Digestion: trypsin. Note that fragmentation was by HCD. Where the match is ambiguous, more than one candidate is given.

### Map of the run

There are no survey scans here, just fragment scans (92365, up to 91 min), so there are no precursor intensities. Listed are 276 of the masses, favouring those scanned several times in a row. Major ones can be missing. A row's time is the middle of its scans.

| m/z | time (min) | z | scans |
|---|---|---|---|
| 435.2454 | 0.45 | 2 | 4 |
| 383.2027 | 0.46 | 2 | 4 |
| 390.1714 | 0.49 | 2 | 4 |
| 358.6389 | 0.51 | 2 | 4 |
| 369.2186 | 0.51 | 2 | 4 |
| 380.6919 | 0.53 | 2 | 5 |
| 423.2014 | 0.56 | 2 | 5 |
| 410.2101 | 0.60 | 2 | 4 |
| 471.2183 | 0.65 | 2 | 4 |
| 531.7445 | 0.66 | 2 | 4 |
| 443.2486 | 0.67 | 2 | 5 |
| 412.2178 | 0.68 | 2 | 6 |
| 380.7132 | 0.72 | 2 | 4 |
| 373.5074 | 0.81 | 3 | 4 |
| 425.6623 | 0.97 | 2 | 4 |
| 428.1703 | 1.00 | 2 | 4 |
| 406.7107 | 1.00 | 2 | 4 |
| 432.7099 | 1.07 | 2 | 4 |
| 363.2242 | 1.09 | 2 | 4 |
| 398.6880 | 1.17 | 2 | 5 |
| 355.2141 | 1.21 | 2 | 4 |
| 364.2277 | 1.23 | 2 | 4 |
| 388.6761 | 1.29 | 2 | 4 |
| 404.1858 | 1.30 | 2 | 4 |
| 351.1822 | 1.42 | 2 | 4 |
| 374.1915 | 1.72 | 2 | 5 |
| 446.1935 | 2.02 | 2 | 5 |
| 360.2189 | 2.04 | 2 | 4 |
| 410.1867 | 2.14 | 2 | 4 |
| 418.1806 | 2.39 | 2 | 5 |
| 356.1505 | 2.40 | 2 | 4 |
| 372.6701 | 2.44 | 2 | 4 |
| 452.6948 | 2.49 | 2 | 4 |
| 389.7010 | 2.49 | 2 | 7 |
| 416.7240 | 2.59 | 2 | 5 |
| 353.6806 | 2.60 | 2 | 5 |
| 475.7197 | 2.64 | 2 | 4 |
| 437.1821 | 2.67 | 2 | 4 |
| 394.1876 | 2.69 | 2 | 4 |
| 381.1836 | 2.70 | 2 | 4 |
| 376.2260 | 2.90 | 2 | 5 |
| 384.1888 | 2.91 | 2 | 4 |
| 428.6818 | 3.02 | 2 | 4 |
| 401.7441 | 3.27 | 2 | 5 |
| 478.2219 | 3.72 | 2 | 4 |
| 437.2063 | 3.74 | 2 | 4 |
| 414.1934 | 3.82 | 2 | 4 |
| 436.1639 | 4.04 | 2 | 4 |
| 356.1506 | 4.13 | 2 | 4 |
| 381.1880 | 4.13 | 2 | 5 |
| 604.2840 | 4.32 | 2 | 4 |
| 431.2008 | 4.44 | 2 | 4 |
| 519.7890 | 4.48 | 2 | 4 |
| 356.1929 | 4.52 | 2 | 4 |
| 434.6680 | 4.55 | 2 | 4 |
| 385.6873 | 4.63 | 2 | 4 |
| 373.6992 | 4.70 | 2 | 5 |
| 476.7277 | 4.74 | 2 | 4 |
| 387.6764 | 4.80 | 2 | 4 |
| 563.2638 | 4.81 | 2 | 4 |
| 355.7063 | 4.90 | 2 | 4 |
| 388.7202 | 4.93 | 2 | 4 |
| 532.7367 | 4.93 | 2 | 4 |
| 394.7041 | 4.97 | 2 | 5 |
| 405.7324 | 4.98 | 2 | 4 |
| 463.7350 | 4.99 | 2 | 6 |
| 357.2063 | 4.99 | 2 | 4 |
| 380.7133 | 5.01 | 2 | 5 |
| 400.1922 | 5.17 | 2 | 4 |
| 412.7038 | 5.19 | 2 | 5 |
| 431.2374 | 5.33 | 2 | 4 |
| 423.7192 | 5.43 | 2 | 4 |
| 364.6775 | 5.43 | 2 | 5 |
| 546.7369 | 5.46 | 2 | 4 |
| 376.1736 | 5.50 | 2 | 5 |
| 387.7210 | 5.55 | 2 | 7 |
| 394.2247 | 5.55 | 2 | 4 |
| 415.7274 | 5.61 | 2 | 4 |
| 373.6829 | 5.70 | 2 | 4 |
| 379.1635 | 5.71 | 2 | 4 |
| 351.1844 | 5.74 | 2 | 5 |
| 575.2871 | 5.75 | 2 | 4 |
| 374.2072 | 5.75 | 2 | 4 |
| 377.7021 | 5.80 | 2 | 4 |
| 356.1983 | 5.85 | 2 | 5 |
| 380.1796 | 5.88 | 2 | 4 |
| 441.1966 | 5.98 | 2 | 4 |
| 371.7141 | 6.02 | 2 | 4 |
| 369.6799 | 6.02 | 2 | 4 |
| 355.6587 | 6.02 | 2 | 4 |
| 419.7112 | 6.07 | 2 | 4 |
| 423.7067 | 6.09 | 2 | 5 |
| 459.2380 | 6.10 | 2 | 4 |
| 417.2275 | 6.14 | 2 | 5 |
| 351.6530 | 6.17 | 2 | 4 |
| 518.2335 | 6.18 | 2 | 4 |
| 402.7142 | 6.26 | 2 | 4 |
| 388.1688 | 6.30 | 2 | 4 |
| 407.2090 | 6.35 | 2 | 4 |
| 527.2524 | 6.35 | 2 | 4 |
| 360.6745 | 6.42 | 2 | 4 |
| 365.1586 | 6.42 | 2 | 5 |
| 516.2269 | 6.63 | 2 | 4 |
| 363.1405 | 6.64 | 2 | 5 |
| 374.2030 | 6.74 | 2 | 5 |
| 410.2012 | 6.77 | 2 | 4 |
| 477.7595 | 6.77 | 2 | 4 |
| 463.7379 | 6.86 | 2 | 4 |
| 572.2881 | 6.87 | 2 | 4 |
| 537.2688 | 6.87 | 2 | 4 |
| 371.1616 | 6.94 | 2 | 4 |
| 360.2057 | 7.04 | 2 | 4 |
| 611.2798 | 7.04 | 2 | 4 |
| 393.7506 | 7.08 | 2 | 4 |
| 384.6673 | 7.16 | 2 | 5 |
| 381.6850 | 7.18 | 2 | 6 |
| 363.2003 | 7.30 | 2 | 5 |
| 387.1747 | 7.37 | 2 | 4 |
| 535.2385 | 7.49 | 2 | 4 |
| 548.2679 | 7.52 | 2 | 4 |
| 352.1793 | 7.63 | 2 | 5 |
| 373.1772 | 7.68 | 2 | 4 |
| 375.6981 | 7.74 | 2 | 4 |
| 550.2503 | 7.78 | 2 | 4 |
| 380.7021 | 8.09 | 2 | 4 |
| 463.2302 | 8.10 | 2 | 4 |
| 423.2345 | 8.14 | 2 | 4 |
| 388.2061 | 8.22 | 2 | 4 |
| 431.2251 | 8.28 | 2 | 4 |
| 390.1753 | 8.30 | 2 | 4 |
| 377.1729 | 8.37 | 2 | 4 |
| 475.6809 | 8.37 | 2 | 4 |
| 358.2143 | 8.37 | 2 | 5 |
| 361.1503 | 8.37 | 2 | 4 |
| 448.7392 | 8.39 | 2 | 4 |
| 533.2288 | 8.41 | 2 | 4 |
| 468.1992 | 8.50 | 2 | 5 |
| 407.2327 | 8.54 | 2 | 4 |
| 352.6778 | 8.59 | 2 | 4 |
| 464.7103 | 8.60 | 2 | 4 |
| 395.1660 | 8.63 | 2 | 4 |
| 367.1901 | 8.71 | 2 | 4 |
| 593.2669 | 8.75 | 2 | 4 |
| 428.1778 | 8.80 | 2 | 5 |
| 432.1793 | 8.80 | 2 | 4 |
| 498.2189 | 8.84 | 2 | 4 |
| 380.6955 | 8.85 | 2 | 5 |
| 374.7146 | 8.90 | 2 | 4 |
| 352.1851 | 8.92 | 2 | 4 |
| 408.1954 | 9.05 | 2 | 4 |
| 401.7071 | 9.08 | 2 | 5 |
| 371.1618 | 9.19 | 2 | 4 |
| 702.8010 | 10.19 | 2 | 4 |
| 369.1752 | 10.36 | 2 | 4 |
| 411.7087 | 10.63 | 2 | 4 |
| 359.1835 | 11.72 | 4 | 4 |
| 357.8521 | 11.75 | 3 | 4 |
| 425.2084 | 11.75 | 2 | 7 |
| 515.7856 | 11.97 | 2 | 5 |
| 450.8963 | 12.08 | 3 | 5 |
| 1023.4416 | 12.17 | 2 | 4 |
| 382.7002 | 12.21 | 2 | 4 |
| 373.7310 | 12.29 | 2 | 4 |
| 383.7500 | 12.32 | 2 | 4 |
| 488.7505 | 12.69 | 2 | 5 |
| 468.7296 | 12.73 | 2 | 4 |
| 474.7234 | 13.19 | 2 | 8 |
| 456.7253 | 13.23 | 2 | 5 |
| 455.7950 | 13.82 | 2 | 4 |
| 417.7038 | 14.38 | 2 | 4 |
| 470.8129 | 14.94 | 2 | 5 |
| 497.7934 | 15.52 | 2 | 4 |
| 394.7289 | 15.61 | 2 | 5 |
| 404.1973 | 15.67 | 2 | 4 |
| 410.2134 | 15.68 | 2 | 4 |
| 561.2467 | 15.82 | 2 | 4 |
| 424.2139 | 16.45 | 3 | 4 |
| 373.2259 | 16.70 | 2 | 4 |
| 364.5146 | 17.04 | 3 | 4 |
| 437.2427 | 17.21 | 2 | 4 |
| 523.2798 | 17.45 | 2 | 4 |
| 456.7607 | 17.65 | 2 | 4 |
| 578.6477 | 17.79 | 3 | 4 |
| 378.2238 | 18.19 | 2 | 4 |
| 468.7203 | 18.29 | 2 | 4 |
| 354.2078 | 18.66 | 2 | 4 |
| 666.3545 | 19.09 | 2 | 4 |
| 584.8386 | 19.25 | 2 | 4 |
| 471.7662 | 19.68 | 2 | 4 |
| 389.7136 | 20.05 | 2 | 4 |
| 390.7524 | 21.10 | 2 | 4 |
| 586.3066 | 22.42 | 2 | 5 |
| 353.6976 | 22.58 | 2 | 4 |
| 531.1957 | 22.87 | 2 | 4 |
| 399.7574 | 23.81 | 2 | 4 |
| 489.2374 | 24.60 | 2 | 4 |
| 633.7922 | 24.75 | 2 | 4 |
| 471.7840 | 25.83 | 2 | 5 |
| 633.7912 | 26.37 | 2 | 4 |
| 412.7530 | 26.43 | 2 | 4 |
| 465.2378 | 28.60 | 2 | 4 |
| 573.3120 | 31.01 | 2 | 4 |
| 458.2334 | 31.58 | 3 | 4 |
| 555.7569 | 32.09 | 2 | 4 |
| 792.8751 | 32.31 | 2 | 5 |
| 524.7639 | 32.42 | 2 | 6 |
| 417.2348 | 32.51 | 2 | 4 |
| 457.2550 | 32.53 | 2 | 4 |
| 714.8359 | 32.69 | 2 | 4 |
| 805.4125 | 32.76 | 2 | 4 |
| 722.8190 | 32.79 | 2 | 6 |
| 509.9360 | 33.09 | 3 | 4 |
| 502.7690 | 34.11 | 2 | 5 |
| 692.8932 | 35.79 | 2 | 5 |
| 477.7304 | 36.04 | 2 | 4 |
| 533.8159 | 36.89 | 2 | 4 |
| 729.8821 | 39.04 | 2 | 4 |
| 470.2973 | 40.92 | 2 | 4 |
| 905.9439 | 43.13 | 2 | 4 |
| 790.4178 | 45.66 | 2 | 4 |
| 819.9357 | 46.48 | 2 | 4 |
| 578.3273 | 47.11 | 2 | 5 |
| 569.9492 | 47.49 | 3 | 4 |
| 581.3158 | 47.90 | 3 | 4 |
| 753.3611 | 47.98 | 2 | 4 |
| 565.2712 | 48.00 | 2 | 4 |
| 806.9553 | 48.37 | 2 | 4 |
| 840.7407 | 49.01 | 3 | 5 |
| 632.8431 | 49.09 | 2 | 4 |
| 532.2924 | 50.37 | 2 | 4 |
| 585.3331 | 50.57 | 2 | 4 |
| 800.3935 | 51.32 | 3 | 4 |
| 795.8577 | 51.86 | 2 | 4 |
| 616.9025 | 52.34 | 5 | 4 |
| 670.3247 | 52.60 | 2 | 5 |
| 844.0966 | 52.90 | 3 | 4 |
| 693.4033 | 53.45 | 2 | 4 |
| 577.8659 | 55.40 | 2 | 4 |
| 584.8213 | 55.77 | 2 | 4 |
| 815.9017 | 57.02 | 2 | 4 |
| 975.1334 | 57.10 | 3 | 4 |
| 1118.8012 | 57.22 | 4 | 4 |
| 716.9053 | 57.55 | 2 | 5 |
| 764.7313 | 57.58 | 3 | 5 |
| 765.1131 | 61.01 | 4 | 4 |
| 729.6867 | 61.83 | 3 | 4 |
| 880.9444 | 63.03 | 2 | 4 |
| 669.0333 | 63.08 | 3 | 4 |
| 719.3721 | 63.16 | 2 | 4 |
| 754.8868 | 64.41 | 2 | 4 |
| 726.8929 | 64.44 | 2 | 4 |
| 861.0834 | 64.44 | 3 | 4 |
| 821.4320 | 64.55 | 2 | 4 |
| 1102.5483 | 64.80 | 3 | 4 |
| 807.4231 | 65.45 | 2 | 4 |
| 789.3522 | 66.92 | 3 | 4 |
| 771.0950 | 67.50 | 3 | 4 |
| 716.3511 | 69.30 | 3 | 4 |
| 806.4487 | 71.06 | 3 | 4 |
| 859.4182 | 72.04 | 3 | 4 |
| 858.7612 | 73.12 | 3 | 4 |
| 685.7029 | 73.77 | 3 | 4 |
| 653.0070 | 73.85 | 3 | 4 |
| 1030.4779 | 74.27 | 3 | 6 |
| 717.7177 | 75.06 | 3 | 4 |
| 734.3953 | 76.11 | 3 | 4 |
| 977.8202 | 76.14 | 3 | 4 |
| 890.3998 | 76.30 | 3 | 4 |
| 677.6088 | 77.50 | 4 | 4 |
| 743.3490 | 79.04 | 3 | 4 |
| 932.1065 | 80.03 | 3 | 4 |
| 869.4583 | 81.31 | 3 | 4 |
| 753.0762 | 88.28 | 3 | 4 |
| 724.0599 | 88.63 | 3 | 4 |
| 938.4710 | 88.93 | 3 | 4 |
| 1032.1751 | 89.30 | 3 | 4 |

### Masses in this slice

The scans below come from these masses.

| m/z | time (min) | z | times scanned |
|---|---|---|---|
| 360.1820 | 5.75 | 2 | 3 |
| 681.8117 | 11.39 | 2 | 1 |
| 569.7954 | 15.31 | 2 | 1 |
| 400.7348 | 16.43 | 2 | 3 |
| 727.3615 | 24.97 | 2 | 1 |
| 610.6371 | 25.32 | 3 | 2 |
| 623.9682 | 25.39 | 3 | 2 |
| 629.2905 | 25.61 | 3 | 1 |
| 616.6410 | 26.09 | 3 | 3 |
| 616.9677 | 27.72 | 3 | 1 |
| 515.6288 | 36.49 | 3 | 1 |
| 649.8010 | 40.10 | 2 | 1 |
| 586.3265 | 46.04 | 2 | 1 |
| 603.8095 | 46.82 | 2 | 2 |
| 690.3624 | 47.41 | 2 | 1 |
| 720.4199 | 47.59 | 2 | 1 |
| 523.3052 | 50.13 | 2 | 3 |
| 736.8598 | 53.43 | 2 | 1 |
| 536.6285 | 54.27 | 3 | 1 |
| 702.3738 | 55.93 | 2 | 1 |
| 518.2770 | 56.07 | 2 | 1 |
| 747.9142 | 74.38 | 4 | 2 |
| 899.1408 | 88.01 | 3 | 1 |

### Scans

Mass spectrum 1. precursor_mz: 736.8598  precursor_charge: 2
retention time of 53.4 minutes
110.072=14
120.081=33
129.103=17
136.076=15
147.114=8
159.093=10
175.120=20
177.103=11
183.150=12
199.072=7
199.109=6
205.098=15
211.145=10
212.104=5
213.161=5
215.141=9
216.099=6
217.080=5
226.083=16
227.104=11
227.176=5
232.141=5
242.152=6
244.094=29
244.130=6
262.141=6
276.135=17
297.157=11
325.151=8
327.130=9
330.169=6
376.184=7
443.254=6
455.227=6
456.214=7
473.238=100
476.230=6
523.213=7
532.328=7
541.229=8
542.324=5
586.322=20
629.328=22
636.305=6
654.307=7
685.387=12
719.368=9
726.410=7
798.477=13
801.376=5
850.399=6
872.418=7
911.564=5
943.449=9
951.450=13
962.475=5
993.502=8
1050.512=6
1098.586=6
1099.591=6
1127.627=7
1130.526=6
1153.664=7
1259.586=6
Matched peaks: y1 +K at 147.114, y4 +EEA at 476.230, y7 +GSV at 719.368, y8 +M at 850.399, y9 +T at 951.450, y10 +V at 1050.512, b2 +GF at 205.098, b3 +A at 276.135, y1-H2O at 129.103, y3-NH3 at 330.169, a2 at 177.103, immonium F at 120.081
Proposed sequence: GFAFVTMGSVEEAK
Reliability: 99%

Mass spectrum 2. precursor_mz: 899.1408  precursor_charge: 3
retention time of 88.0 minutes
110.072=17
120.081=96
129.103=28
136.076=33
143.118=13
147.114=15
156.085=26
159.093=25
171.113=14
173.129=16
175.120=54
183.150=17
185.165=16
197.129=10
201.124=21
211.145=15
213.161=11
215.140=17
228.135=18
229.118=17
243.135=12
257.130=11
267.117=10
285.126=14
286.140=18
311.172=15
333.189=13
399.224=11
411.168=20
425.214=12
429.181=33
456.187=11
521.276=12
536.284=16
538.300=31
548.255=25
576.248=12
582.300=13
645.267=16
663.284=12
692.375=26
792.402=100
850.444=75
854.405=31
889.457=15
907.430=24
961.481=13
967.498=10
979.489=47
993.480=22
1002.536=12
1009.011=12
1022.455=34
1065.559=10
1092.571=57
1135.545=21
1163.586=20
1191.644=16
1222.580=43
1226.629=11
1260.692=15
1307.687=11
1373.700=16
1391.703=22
Matched peaks: y1 +R at 175.120, y4 +FVD at 536.284, y6 +GV at 692.375, y8 +GT at 850.444, y9 +E at 979.489, y10 +I at 1092.571, y11 +V at 1191.644, b3 +NPV at 311.172, b4 +N at 425.214, b5 +L at 538.300, b9 at 993.480, b11 +LG at 1163.586, b13 +ID at 1391.703, y9-H2O at 961.481, b5-NH3 at 521.276, b13-H2O at 1373.700, int GDL at 286.140, int DLGI at 399.224, int PWGD at 456.187, immonium F at 120.081, immonium W at 159.093
Proposed sequence: NPVNLPWGDLGIDLVIEGTGVFVDR
Reliability: 99%

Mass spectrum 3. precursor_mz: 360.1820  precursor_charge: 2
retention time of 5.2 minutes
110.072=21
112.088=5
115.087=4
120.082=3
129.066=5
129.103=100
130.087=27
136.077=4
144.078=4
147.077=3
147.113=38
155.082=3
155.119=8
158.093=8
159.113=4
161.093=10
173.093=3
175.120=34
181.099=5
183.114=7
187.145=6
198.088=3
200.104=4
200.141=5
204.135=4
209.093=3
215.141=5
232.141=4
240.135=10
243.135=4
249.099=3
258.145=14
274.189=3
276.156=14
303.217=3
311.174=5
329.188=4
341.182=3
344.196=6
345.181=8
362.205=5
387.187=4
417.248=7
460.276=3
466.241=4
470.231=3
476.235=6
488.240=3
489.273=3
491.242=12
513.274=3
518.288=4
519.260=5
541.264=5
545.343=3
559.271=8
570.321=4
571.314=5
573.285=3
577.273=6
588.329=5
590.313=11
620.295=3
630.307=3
Matched peaks: y2 +AA at 161.093, b2 +KE at 258.145, b3 +E at 387.187, b4 +T at 488.240, b5 +A at 559.271, b6 +A at 630.307, b2-H2O at 240.135, b4-H2O at 470.231, b5-H2O at 541.264
Proposed sequence: KEETAAA
Reliability: 90%

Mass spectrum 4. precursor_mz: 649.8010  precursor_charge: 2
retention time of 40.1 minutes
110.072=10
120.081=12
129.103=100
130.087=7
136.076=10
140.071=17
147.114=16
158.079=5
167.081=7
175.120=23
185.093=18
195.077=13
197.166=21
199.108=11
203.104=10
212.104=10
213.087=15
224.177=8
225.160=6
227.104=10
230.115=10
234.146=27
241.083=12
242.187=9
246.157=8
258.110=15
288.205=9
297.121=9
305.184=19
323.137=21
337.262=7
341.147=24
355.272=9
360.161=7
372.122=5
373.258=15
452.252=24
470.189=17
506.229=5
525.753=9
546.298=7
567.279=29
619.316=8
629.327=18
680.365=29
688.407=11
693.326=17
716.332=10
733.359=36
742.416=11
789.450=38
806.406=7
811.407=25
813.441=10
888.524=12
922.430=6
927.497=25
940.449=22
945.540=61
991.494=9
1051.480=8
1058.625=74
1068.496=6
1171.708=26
Matched peaks: y1 +K at 147.114, y2 +S at 234.146, y3 +A at 305.184, y4 +F at 452.252, y5 +D at 567.279, y6 +L at 680.365, y7 +M at 811.407, y8 +E at 940.449, y1-H2O at 129.103, y1-NH3 at 130.087, y8-H2O at 922.430, y9-NH3 at 1051.480, y9-H2O++ at 525.753, b2-H2O at 213.087, b3-H2O at 341.147, b4-H2O at 470.189, a2 at 203.104, int MLD at 360.161, immonium F at 120.081
Proposed sequence: ETQEMLDFASK
Reliability: 99%
Another precursor seems to contribute: KTM(ox)EINPENAIM(ox)EELR, charge 3, m/z 650.65; its peaks: y1 at 175.120, y2 at 288.205, b4 at 506.229, b5 at 619.316, y5 at 693.326, b6 at 733.359, y6 at 806.406, y8 at 991.494

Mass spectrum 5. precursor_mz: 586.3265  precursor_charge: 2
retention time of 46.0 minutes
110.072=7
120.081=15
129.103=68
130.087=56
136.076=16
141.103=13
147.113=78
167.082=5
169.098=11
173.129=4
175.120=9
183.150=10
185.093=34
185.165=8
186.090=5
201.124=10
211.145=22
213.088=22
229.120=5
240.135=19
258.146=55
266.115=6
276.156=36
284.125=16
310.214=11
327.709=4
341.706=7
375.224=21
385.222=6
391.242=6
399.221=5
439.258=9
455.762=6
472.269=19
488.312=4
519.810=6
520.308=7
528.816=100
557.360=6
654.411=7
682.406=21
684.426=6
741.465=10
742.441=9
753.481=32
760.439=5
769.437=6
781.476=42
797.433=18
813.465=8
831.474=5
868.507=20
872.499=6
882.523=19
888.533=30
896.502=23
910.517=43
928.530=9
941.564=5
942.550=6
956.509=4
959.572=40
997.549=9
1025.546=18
Matched peaks: y1 +K at 147.113, y2 +E at 276.156, y3 +V at 375.224, y4 +L at 488.312, y6 +RP at 741.465, y7 +F at 888.533, y8 +A at 959.572, y9++ +P at 528.816, b2 +DP at 213.088, b3 +A at 284.125, b7 at 797.433, b7++ at 399.221, b8 +V at 896.502, b9 +E at 1025.546, y1-H2O at 129.103, y1-NH3 at 130.087, y2-H2O at 258.146, y8-H2O at 941.564, y8-NH3 at 942.550, y9-H2O++ at 519.810, b3-H2O at 266.115, a2 at 185.093, a7 at 769.437, a8 at 868.507, a9 at 997.549, int PA-CO at 141.103, int PA at 169.098, int PL-CO at 183.150, int VE-CO at 201.124, int PL at 211.145, int VE at 229.120, int PLV at 310.214, int PLVE at 439.258, int PAFR at 472.269, int PAFRPL at 682.406, immonium F at 120.081, y9-H2O++ M+1 at 520.308
Proposed sequence: DPAFRPLVEK
Reliability: 99%

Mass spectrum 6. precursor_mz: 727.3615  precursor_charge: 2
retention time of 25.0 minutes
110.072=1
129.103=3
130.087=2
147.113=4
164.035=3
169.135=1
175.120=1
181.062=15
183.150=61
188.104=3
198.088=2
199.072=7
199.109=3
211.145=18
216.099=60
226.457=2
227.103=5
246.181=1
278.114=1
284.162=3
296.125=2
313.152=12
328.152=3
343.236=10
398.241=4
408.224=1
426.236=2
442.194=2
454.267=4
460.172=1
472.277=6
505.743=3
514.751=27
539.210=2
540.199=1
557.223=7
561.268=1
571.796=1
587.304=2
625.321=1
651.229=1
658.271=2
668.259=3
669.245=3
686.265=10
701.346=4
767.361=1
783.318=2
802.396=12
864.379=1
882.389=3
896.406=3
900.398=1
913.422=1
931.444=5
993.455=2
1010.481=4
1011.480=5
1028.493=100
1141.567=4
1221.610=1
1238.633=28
Matched peaks: y1 +K at 147.113, y2 +V at 246.181, y3 +P at 343.236, y4 +E at 472.277, y5 +D at 587.304, y6 +N at 701.346, y7 +T at 802.396, y8 +E at 931.444, y9 +P at 1028.493, y9++ at 514.751, y10 +I at 1141.567, y11 +P at 1238.633, b2 +SQ at 216.099, b3 +P at 313.152, b4 +I at 426.236, y1-H2O at 129.103, y1-NH3 at 130.087, y4-H2O at 454.267, y8-H2O at 913.422, y9-H2O at 1010.481, y9-H2O++ at 505.743, y11-NH3 at 1221.610, b2-H2O at 198.088, b2-NH3 at 199.072, b3-NH3 at 296.125, b4-H2O at 408.224, a2 at 188.104, a4 at 398.241, int PI-CO at 183.150, int PE-CO at 199.109, int PI at 211.145, int PE at 227.103, int PET at 328.152, int PETN at 442.194, int ETND at 460.172, int PETND at 557.223, int PETNDE at 686.265
Proposed sequence: SQPIPETNDEPVK
Reliability: 99%

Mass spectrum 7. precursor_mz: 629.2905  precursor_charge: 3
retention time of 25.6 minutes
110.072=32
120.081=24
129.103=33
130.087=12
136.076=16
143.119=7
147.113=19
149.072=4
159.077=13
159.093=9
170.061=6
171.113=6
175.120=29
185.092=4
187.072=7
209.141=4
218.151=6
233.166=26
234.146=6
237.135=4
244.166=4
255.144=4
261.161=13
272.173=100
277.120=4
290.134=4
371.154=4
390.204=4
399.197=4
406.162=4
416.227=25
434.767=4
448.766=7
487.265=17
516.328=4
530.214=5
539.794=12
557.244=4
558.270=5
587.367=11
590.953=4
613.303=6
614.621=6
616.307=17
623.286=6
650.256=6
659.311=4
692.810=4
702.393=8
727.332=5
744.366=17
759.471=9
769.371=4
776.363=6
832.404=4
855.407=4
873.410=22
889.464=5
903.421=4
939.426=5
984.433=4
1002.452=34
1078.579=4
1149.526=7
Matched peaks: y1 +R at 175.120, y4 +VNK at 516.328, y5 +A at 587.367, y6 +D at 702.393, y13++ at 692.810, y17+++ at 590.953, b2 +DA at 187.072, b4-H2O at 371.154, a2 at 159.077, p-H2O+++ at 623.286
Proposed sequence: DATTIVGDGSTQDAVNKR plus a calcium ion in place of two protons (+37.947 Da), site not determined
Reliability: 40%

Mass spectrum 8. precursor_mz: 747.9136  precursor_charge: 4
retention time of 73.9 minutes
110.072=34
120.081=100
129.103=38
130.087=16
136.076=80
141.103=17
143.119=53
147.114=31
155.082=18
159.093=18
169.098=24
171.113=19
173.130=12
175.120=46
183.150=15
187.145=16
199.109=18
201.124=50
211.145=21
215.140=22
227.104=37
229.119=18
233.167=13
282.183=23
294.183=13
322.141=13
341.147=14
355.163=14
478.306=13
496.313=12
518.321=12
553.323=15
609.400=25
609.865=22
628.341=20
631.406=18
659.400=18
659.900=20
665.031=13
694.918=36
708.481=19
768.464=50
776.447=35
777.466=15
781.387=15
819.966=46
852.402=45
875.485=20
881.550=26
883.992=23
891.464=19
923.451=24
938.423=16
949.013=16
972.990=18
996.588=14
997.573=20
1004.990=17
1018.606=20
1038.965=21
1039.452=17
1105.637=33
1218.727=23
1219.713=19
Matched peaks: y1 +R at 175.120, y4 +LVM at 518.321, y5 +L at 631.406, y6 +H at 768.464, y7 +L at 881.550, y8 +H at 1018.606, y9 +S at 1105.637, y9++ at 553.323, y10 +L at 1218.727, y10++ at 609.865, y11++ +V at 659.400, y12++ +A at 694.918, y13++ +Y at 776.447, y14++ +S at 819.966, y15++ +Q at 883.992, y17+++ +PE at 665.031, b2 +AP at 169.098, b3 +L at 282.183, b5 +LT at 496.313, b6 +L at 609.400, b11 at 996.588, y15-NH3++ at 875.485, b5-H2O at 478.306, a2 at 141.103, int AV-CO at 143.119, int GP at 155.082, int AV at 171.113, int LS-CO at 173.130, int PL-CO at 183.150, int LT-CO at 187.145, int PE-CO at 199.109, int LS at 201.124, int PL at 211.145, int LT at 215.140, int PE at 227.104, int SYA at 322.141, int GGPE at 341.147, int PEQ at 355.163, immonium H at 110.072, immonium Y at 136.076, y11++ M+1 at 659.900
Proposed sequence: APLLTLVSSGGPEQSYAVLSHLHLLVMR
Reliability: 99%

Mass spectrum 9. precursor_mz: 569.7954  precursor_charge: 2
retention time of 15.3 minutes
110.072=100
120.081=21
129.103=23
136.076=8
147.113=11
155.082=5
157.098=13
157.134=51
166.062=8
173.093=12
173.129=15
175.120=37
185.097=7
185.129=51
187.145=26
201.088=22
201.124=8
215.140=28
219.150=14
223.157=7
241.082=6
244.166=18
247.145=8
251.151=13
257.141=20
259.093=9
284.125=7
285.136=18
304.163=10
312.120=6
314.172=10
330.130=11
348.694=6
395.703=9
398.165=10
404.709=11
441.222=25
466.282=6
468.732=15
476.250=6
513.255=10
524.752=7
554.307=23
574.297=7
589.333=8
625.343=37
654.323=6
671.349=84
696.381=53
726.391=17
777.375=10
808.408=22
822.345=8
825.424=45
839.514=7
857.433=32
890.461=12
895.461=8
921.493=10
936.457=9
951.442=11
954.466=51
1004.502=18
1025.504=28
Matched peaks: y1 +R at 175.120, y2 +E at 304.163, y3 +H at 441.222, y4 +L at 554.307, y5 +A at 625.343, y6 +A at 696.381, y6++ at 348.694, y7 +E at 825.424, y8 +E at 954.466, y9 +A at 1025.504, y9++ at 513.255, b2 +LA at 185.129, b3 +E at 314.172, y8-H2O at 936.457, y8-H2O++ at 468.732, a2 at 157.134, int AE-CO at 173.093, int AE at 201.088, int LH-CO at 223.157, int EE-H2O at 241.082, int LH at 251.151, int EE at 259.093, int AEE-H2O at 312.120, int AEE at 330.130, immonium H at 110.072
Proposed sequence: LAEEAALHER
Reliability: 99%

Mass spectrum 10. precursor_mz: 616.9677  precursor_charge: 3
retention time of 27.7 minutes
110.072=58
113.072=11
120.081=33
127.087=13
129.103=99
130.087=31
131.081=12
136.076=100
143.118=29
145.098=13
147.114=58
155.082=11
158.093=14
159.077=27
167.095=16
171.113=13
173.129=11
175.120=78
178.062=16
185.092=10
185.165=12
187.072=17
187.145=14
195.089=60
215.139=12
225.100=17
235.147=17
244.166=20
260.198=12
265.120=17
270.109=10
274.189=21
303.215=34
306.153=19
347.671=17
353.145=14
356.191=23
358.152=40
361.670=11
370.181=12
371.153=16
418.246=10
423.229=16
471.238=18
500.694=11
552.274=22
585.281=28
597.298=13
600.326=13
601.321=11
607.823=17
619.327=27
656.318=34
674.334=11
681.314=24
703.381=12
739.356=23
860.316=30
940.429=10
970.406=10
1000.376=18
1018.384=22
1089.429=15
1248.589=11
Matched peaks: y1 +R at 175.120, y2 +K at 303.215, y3 +N(deam) at 418.246, y6 +DAV at 703.381, y12 at 1248.589, y13++ +V at 674.334, b2 +DA at 187.072, b6 at 601.321, y1-NH3 at 158.093, b3-H2O at 270.109, b4-H2O at 371.153, a2 at 159.077
Proposed sequence: DATTIVGDGSTQDAVN(deam)KR
Reliability: 90%

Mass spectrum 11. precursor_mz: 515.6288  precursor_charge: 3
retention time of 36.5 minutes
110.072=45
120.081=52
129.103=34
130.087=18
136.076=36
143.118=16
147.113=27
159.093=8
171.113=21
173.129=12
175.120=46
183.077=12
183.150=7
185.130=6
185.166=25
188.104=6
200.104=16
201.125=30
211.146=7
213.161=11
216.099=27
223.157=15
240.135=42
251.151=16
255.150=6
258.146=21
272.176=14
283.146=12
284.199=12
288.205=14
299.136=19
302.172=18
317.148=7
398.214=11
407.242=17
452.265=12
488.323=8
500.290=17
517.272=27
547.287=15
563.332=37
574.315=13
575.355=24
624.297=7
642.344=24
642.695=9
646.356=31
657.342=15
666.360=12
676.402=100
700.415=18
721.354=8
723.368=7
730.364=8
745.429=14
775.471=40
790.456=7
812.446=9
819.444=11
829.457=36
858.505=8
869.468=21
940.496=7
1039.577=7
Matched peaks: y1 +K at 147.113, y6 at 642.344, y8 +GL at 812.446, y9 +G at 869.468, y11 +GL at 1039.577, b2 +HI at 251.151, b4 +GV at 407.242, b6 +VG at 563.332, b9 +LGG at 790.456, y1-H2O at 129.103, y1-NH3 at 130.087, y8-NH3++ at 398.214, a2 at 223.157, immonium H at 110.072
Proposed sequence: HIGVVGLGGLGHMAVK
Reliability: 90%
Lower-ranked matches: HLGVVGLGGLGHMAVK - 10%
Another precursor seems to contribute: VALVVVTGDR, charge 2, m/z 514.81; its peaks: b2 at 171.113, y1 at 175.120, b3 at 284.199, y5 at 547.287, y6 at 646.356, y8 at 858.505

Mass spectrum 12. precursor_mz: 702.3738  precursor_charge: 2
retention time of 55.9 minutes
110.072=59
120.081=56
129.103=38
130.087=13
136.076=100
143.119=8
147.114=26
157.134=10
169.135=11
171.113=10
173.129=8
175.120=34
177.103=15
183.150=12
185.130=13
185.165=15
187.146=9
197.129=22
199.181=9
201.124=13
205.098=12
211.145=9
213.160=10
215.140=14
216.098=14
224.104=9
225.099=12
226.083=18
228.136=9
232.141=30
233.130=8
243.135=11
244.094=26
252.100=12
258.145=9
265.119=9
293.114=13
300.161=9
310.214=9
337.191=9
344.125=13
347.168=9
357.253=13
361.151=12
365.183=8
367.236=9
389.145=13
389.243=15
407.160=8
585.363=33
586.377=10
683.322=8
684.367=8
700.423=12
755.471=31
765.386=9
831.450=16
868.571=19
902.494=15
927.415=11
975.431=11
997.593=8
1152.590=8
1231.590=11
Matched peaks: y1 +K at 147.114, y3 +IE at 389.243, y5 +PV at 585.363, y7 +GL at 755.471, y9 +EI at 997.593, b2 +EN at 244.094, b3 +Y at 407.160, y1-H2O at 129.103, y1-NH3 at 130.087, y2-H2O at 258.145, b2-H2O at 226.083, b3-H2O at 389.145, a2 at 216.098, int LPV at 310.214, int GLPV at 367.236, immonium Y at 136.076
Proposed sequence: ENYEIGLPVIEK
Reliability: 99%

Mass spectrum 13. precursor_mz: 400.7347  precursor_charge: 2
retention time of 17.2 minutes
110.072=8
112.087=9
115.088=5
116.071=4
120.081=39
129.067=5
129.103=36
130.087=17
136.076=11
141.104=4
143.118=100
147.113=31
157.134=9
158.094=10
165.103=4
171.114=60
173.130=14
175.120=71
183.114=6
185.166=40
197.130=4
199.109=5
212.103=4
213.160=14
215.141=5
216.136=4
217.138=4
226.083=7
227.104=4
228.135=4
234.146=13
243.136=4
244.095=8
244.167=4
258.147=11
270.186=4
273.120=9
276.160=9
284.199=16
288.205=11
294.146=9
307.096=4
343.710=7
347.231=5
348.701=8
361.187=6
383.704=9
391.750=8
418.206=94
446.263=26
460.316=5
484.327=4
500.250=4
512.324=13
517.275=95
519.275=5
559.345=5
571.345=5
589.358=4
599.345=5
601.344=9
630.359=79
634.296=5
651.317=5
Matched peaks: y1 +R at 175.120, y3 +AD at 361.187, y4 +G at 418.206, y5 +V at 517.275, y6 +I at 630.359, b2 +AV at 171.114, b3 +I at 284.199, y1-NH3 at 158.094, y2-NH3 at 273.120, y5-NH3 at 500.250, a2 at 143.118, int GA at 129.067, int VI-CO at 185.166, int VI at 213.160, int VGA at 228.135, int GAD at 244.095, immonium R-NH3 at 112.087
Proposed sequence: AVIVGADR
Reliability: 95%

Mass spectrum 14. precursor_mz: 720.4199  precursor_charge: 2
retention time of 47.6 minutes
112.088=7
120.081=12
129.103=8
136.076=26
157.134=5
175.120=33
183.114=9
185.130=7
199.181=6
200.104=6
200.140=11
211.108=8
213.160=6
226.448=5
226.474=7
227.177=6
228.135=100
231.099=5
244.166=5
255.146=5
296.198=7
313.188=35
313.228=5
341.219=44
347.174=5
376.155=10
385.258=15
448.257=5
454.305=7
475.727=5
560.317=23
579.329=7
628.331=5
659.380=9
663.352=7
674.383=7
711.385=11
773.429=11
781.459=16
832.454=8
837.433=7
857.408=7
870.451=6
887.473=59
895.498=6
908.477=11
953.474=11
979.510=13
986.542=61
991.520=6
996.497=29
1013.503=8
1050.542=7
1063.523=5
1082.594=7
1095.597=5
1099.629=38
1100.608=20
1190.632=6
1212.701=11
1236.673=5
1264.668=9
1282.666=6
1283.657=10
Matched peaks: y1 +R at 175.120, y5 at 560.317, y6 +V at 659.380, y7 +N at 773.429, y8 +N at 887.473, y9 +V at 986.542, y10 +L at 1099.629, y11 +I at 1212.701, b2 +LN at 228.135, b3 +I at 341.219, b4 +L at 454.305, b7 +VNN at 781.459, y8-NH3 at 870.451, y10-NH3 at 1082.594, b2-NH3 at 211.108, a2 at 200.140, a3 at 313.228, int IL-CO at 199.181, int LV at 213.160, int IL at 227.177, immonium R-NH3 at 112.088
Proposed sequence: LNILVNNVGTNIR
Reliability: 99%

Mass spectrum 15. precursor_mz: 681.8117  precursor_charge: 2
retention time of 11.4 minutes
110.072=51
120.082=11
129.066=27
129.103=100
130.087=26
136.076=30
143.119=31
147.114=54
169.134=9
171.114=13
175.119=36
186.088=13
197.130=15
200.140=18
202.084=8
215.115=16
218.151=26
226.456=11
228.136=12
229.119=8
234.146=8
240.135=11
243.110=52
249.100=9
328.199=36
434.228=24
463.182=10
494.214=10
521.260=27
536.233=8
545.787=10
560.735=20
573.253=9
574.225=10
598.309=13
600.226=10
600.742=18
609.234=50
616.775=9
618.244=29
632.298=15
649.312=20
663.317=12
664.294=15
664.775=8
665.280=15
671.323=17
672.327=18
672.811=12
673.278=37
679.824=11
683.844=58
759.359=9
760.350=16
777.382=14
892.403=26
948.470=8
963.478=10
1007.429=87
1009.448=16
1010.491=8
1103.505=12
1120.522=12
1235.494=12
Matched peaks: y1 +K at 147.114, y2 +A at 218.151, y4 +SE at 434.228, y5 +S at 521.260, y6 +Q at 649.312, y7 +Q at 777.382, y8 +D at 892.403, y9 +D at 1007.429, y10 +I at 1120.522, b2 +GA at 129.066, b3 +G at 186.088, b4 +G at 243.110, y1-H2O at 129.103, y1-NH3 at 130.087, y2-H2O at 200.140, y6-NH3 at 632.298, y7-H2O at 759.359, y7-NH3 at 760.350, y10-NH3 at 1103.505, a4 at 215.115, p-H2O++ at 672.811, int GGI at 228.136
Proposed sequence: GAGGIDDQQSSEAK
Reliability: 75%

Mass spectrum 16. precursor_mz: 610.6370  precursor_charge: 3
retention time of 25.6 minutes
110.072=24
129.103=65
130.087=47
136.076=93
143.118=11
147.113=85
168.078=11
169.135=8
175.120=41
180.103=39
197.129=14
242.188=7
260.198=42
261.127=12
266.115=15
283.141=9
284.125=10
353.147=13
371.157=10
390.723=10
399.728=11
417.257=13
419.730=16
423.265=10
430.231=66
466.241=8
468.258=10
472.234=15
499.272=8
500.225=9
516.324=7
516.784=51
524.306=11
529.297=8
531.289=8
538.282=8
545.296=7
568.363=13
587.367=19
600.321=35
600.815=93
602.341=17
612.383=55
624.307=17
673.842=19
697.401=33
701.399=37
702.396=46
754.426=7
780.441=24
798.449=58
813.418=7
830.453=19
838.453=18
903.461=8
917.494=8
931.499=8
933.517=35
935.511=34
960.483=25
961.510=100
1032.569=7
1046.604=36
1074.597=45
Matched peaks: y1 +R at 175.120, y3 +NK at 417.257, y4 +V at 516.324, y5 +A at 587.367, y6 +D at 702.396, y7 +Q at 830.453, y8 +T at 931.499, y10++ +GS at 538.282, y12++ +GD at 624.307, y13++ +V at 673.842, b4 at 371.157, y7-NH3 at 813.418, b4-H2O at 353.147
Proposed sequence: DAT(-h2o)TIVGDGSTQDAVNKR
Reliability: 15%
Lower-ranked matches: DATT(-h2o)IVGDGSTQDAVNKR - 15%; D(-h2o)ATTIVGDGSTQDAVNKR - 10%

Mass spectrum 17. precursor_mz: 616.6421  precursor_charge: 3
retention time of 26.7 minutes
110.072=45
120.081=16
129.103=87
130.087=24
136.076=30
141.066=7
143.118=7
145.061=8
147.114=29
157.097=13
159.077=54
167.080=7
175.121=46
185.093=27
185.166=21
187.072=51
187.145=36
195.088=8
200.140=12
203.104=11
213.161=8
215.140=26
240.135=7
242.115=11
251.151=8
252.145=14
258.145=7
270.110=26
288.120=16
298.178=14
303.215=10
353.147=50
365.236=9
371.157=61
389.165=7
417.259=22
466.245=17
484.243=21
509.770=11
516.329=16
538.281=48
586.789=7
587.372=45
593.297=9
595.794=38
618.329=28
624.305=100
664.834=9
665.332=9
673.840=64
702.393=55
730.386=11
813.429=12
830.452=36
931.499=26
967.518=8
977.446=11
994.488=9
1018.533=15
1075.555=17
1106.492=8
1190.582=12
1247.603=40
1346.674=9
Against scan 10, this peptide measures about 0.98 Da lighter. Shared peaks include scan 10's b2, y1 and y2. Shifted by that mass, divided by the ion's charge: that scan's y3 to 417.259, y6 to 702.393, y12 to 1247.603, y13++ to 673.840.
Matched peaks: y1 +R at 175.121, y2 +K at 303.215, y3 +N at 417.259, y4 +V at 516.329, y6 +DA at 702.393, y7 +Q at 830.452, y8 +T at 931.499, y9 +S at 1018.533, y9++ at 509.770, y10 +G at 1075.555, y10++ at 538.281, y11 +D at 1190.582, y11++ at 595.794, y12 +G at 1247.603, y12++ at 624.305, y13 +V at 1346.674, y13++ at 673.840, y14++ +I at 730.386, b2 +DA at 187.072, b3 +T at 288.120, b4 +T at 389.165, y7-NH3 at 813.429, y11-H2O++ at 586.789, y13-H2O++ at 664.834, y13-NH3++ at 665.332, b3-H2O at 270.110, b4-H2O at 371.157, b5-H2O at 484.243, a2 at 159.077, int VG-CO at 129.103, int GS at 145.061, int VG at 157.097, int TT-H2O at 185.093, int IV-CO at 185.166, int TI-CO at 187.145, int TT at 203.104, int IV at 213.161, int TI at 215.140
Proposed sequence: DATTIVGDGSTQDAVNKR
Reliability: 99%

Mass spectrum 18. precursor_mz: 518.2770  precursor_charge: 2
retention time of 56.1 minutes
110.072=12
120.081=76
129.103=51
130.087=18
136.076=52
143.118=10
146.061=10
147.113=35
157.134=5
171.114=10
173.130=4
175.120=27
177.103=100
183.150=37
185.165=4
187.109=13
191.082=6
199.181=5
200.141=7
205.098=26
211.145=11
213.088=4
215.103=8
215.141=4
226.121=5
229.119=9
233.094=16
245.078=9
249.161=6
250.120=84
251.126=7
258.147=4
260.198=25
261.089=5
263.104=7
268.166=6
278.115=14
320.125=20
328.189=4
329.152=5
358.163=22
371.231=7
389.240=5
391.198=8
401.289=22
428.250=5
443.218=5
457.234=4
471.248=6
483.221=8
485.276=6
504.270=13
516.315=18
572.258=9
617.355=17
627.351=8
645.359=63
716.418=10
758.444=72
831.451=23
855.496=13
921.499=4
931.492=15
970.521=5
Matched peaks: y1 +R at 175.120, y3 +LL at 401.289, y4 +D at 516.315, y5 +E at 645.359, y6 +I at 758.444, y7 +Y at 921.499, b2 +NY at 278.115, b3 +I at 391.198, y5-H2O at 627.351, b2-NH3 at 261.089, a2 at 250.120, int IED at 358.163, int IEDL at 471.248, immonium Y at 136.076
Proposed sequence: NYIEDLLR
Reliability: 99%

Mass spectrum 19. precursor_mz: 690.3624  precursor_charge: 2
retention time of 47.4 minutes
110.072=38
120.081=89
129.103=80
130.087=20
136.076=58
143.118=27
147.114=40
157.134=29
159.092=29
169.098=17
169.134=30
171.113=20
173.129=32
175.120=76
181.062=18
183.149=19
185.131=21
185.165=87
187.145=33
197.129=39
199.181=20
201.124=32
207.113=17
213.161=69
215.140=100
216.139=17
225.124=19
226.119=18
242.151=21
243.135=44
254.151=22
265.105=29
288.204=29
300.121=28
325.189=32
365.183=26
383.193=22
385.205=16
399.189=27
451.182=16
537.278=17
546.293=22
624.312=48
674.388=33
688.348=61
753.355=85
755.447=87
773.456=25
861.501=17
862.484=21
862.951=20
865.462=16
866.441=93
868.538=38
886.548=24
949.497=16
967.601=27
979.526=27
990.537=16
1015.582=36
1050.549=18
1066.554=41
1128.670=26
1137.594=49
Matched peaks: y1 +R at 175.120, y5 at 537.278, y6 +S at 624.312, y7 +E at 753.355, y8 +I at 866.441, y9 +L at 979.526, y10 +S at 1066.554, y11 +A at 1137.594, b2 +EI at 243.135, b2-H2O at 225.124, b4-H2O at 383.193, a2 at 215.140, immonium Y at 136.076
Proposed sequence: EIASLIESGAYAR
Reliability: 99%
Another precursor seems to contribute: VLIQNNEQLELVKEEIR, charge 3, m/z 689.72; its peaks: b2 at 213.161, y2 at 288.204, y4 at 546.293, y5 at 674.388, y6 at 773.456, y8 at 1015.582, y9 at 1128.670

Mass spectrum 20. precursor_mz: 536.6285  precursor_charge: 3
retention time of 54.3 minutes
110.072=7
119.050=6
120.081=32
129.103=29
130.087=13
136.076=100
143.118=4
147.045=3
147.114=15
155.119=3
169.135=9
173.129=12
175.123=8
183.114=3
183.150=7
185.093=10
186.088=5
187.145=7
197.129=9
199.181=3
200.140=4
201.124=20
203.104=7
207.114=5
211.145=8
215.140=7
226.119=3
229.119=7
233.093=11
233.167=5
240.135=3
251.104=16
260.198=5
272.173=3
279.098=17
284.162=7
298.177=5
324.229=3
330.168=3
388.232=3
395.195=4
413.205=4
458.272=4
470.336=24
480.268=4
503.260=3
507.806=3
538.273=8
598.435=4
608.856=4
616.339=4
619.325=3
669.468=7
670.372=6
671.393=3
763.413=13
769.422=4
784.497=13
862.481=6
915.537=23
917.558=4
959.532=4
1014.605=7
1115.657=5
Matched peaks: y1 +K at 147.114, y2 +L at 260.198, y3++ +L at 187.145, y4 +P at 470.336, y5 +K at 598.435, y6 +A at 669.468, y7 +D at 784.497, y8 +M at 915.537, y8++ at 458.272, y9 +V at 1014.605, y9++ at 507.806, y10 +T at 1115.657, y11++ +T at 608.856, b2 +YD at 279.098, y1-H2O at 129.103, y1-NH3 at 130.087, a2 at 251.104, int TV-CO at 173.129, int TV-H2O at 183.114, int PL-CO at 183.150, int TT-H2O at 185.093, int IT-H2O at 197.129, int AK at 200.140, int TV at 201.124, int TT at 203.104, int PL at 211.145, int IT at 215.140, int DI at 229.119, int PLL at 324.229, int DIT at 330.168, immonium Y at 136.076
Proposed sequence: YDITTVMDAKPLLK
Reliability: 99%

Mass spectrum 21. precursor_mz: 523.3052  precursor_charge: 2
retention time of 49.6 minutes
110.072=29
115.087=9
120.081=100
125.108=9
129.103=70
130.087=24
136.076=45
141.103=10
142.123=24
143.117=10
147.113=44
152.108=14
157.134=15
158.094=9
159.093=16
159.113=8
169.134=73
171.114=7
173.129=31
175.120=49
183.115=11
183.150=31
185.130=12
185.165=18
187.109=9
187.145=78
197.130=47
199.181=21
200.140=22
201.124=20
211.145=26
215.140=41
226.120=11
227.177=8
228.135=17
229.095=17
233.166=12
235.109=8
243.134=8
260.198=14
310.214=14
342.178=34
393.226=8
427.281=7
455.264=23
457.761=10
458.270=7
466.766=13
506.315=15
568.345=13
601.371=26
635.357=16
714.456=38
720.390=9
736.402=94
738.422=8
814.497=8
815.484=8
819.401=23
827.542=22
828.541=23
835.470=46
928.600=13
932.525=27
Matched peaks: y1 +R at 175.120, y3 +FA at 393.226, y4 +L at 506.315, y5 +E at 635.357, y6 +T at 736.402, y7 +V at 835.470, y8 +P at 932.525, y8++ at 466.766, b2 +IP at 211.145, b3 +V at 310.214, y1-NH3 at 158.094, y8-H2O++ at 457.761, a2 at 183.150, immonium F at 120.081
Proposed sequence: IPVTELFAR
Reliability: 99%

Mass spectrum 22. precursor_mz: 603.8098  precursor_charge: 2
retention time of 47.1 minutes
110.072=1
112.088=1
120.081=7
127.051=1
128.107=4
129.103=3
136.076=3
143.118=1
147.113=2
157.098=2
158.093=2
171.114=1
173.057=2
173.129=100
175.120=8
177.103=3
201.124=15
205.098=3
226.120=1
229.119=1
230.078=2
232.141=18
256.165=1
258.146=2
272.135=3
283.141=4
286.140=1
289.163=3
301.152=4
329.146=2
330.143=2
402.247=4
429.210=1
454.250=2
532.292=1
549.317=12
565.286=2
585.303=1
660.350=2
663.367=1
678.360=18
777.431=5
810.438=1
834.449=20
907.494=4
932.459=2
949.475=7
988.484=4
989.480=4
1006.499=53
Matched peaks: y1 +R at 175.120, y2 +N at 289.163, y3 +L at 402.247, y4 +F at 549.317, y5 +E at 678.360, y6 +V at 777.431, y7 +G at 834.449, y8 +N(deam) at 949.475, y9 +G at 1006.499, b2 +SI at 201.124, b3 +G at 258.146, y1-NH3 at 158.093, y2-NH3 at 272.135, y4-NH3 at 532.292, y5-H2O at 660.350, y8-NH3 at 932.459, y9-H2O at 988.484, y9-NH3 at 989.480, a2 at 173.129, int GV-CO at 129.103, int IG-CO at 143.118, int GV at 157.098, int IG at 171.114, int GN(deam) at 173.057, int VE at 229.119, int GN(deam)G at 230.078, int IGN(deam) at 286.140, int GN(deam)GV at 329.146, immonium R-NH3 at 112.088, immonium F at 120.081
Proposed sequence: SIGN(deam)GVEFLNR
Reliability: 99%

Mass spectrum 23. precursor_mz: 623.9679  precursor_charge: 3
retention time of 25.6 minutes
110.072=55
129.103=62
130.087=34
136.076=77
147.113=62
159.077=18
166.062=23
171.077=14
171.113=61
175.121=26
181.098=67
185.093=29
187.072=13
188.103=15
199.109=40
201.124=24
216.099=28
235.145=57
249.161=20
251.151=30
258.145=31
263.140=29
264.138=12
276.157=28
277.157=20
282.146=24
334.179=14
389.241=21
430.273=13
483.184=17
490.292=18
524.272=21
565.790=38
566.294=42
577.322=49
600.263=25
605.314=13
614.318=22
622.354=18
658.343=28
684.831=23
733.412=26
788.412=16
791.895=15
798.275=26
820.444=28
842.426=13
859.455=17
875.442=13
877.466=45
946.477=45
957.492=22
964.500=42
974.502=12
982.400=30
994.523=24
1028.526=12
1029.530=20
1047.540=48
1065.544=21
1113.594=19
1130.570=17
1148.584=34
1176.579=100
Matched peaks: y1 +R at 175.121, y13++ at 684.831, y15++ +TI at 791.895, y16++ +T at 842.426, b2 +DA at 187.072, b7 at 658.343, a2 at 159.077
Proposed sequence: DATTIVGDGSTQDAVNKR + a sodium ion in place of a proton (+21.982 Da) (site open)
Reliability: 40%

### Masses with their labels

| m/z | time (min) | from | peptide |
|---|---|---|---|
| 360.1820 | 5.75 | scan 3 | KEETAAA |
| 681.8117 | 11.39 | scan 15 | GAGGIDDQQSSEAK (uncertain) |
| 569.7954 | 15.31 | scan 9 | LAEEAALHER |
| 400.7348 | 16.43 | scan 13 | AVIVGADR |
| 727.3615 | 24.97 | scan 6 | SQPIPETNDEPVK |
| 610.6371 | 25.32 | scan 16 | DAT(-h2o)TIVGDGSTQDAVNKR (only a guess) |
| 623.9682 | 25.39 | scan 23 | DATTIVGDGSTQDAVNKR + a sodium ion in place of a proton (+21.982 Da) (site open) (only a guess) |
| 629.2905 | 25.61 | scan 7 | DATTIVGDGSTQDAVNKR and a calcium ion in place of two protons (+37.947 Da), position not fixed by the fragments (only a guess) |
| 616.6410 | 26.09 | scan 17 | DATTIVGDGSTQDAVNKR |
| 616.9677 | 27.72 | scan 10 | DATTIVGDGSTQDAVN(deam)KR |
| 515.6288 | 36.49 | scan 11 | HIGVVGLGGLGHMAVK |
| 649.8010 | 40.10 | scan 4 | ETQEMLDFASK |
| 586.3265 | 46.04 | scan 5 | DPAFRPLVEK |
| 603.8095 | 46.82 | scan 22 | SIGN(deam)GVEFLNR |
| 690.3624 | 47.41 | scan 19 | EIASLIESGAYAR |
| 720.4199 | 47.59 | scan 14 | LNILVNNVGTNIR |
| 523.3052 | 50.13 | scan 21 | IPVTELFAR |
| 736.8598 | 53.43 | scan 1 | GFAFVTMGSVEEAK |
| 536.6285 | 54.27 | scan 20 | YDITTVMDAKPLLK |
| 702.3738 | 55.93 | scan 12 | ENYEIGLPVIEK |
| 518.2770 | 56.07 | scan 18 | NYIEDLLR |
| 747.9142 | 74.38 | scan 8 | APLLTLVSSGGPEQSYAVLSHLHLLVMR |
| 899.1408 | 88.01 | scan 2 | NPVNLPWGDLGIDLVIEGTGVFVDR |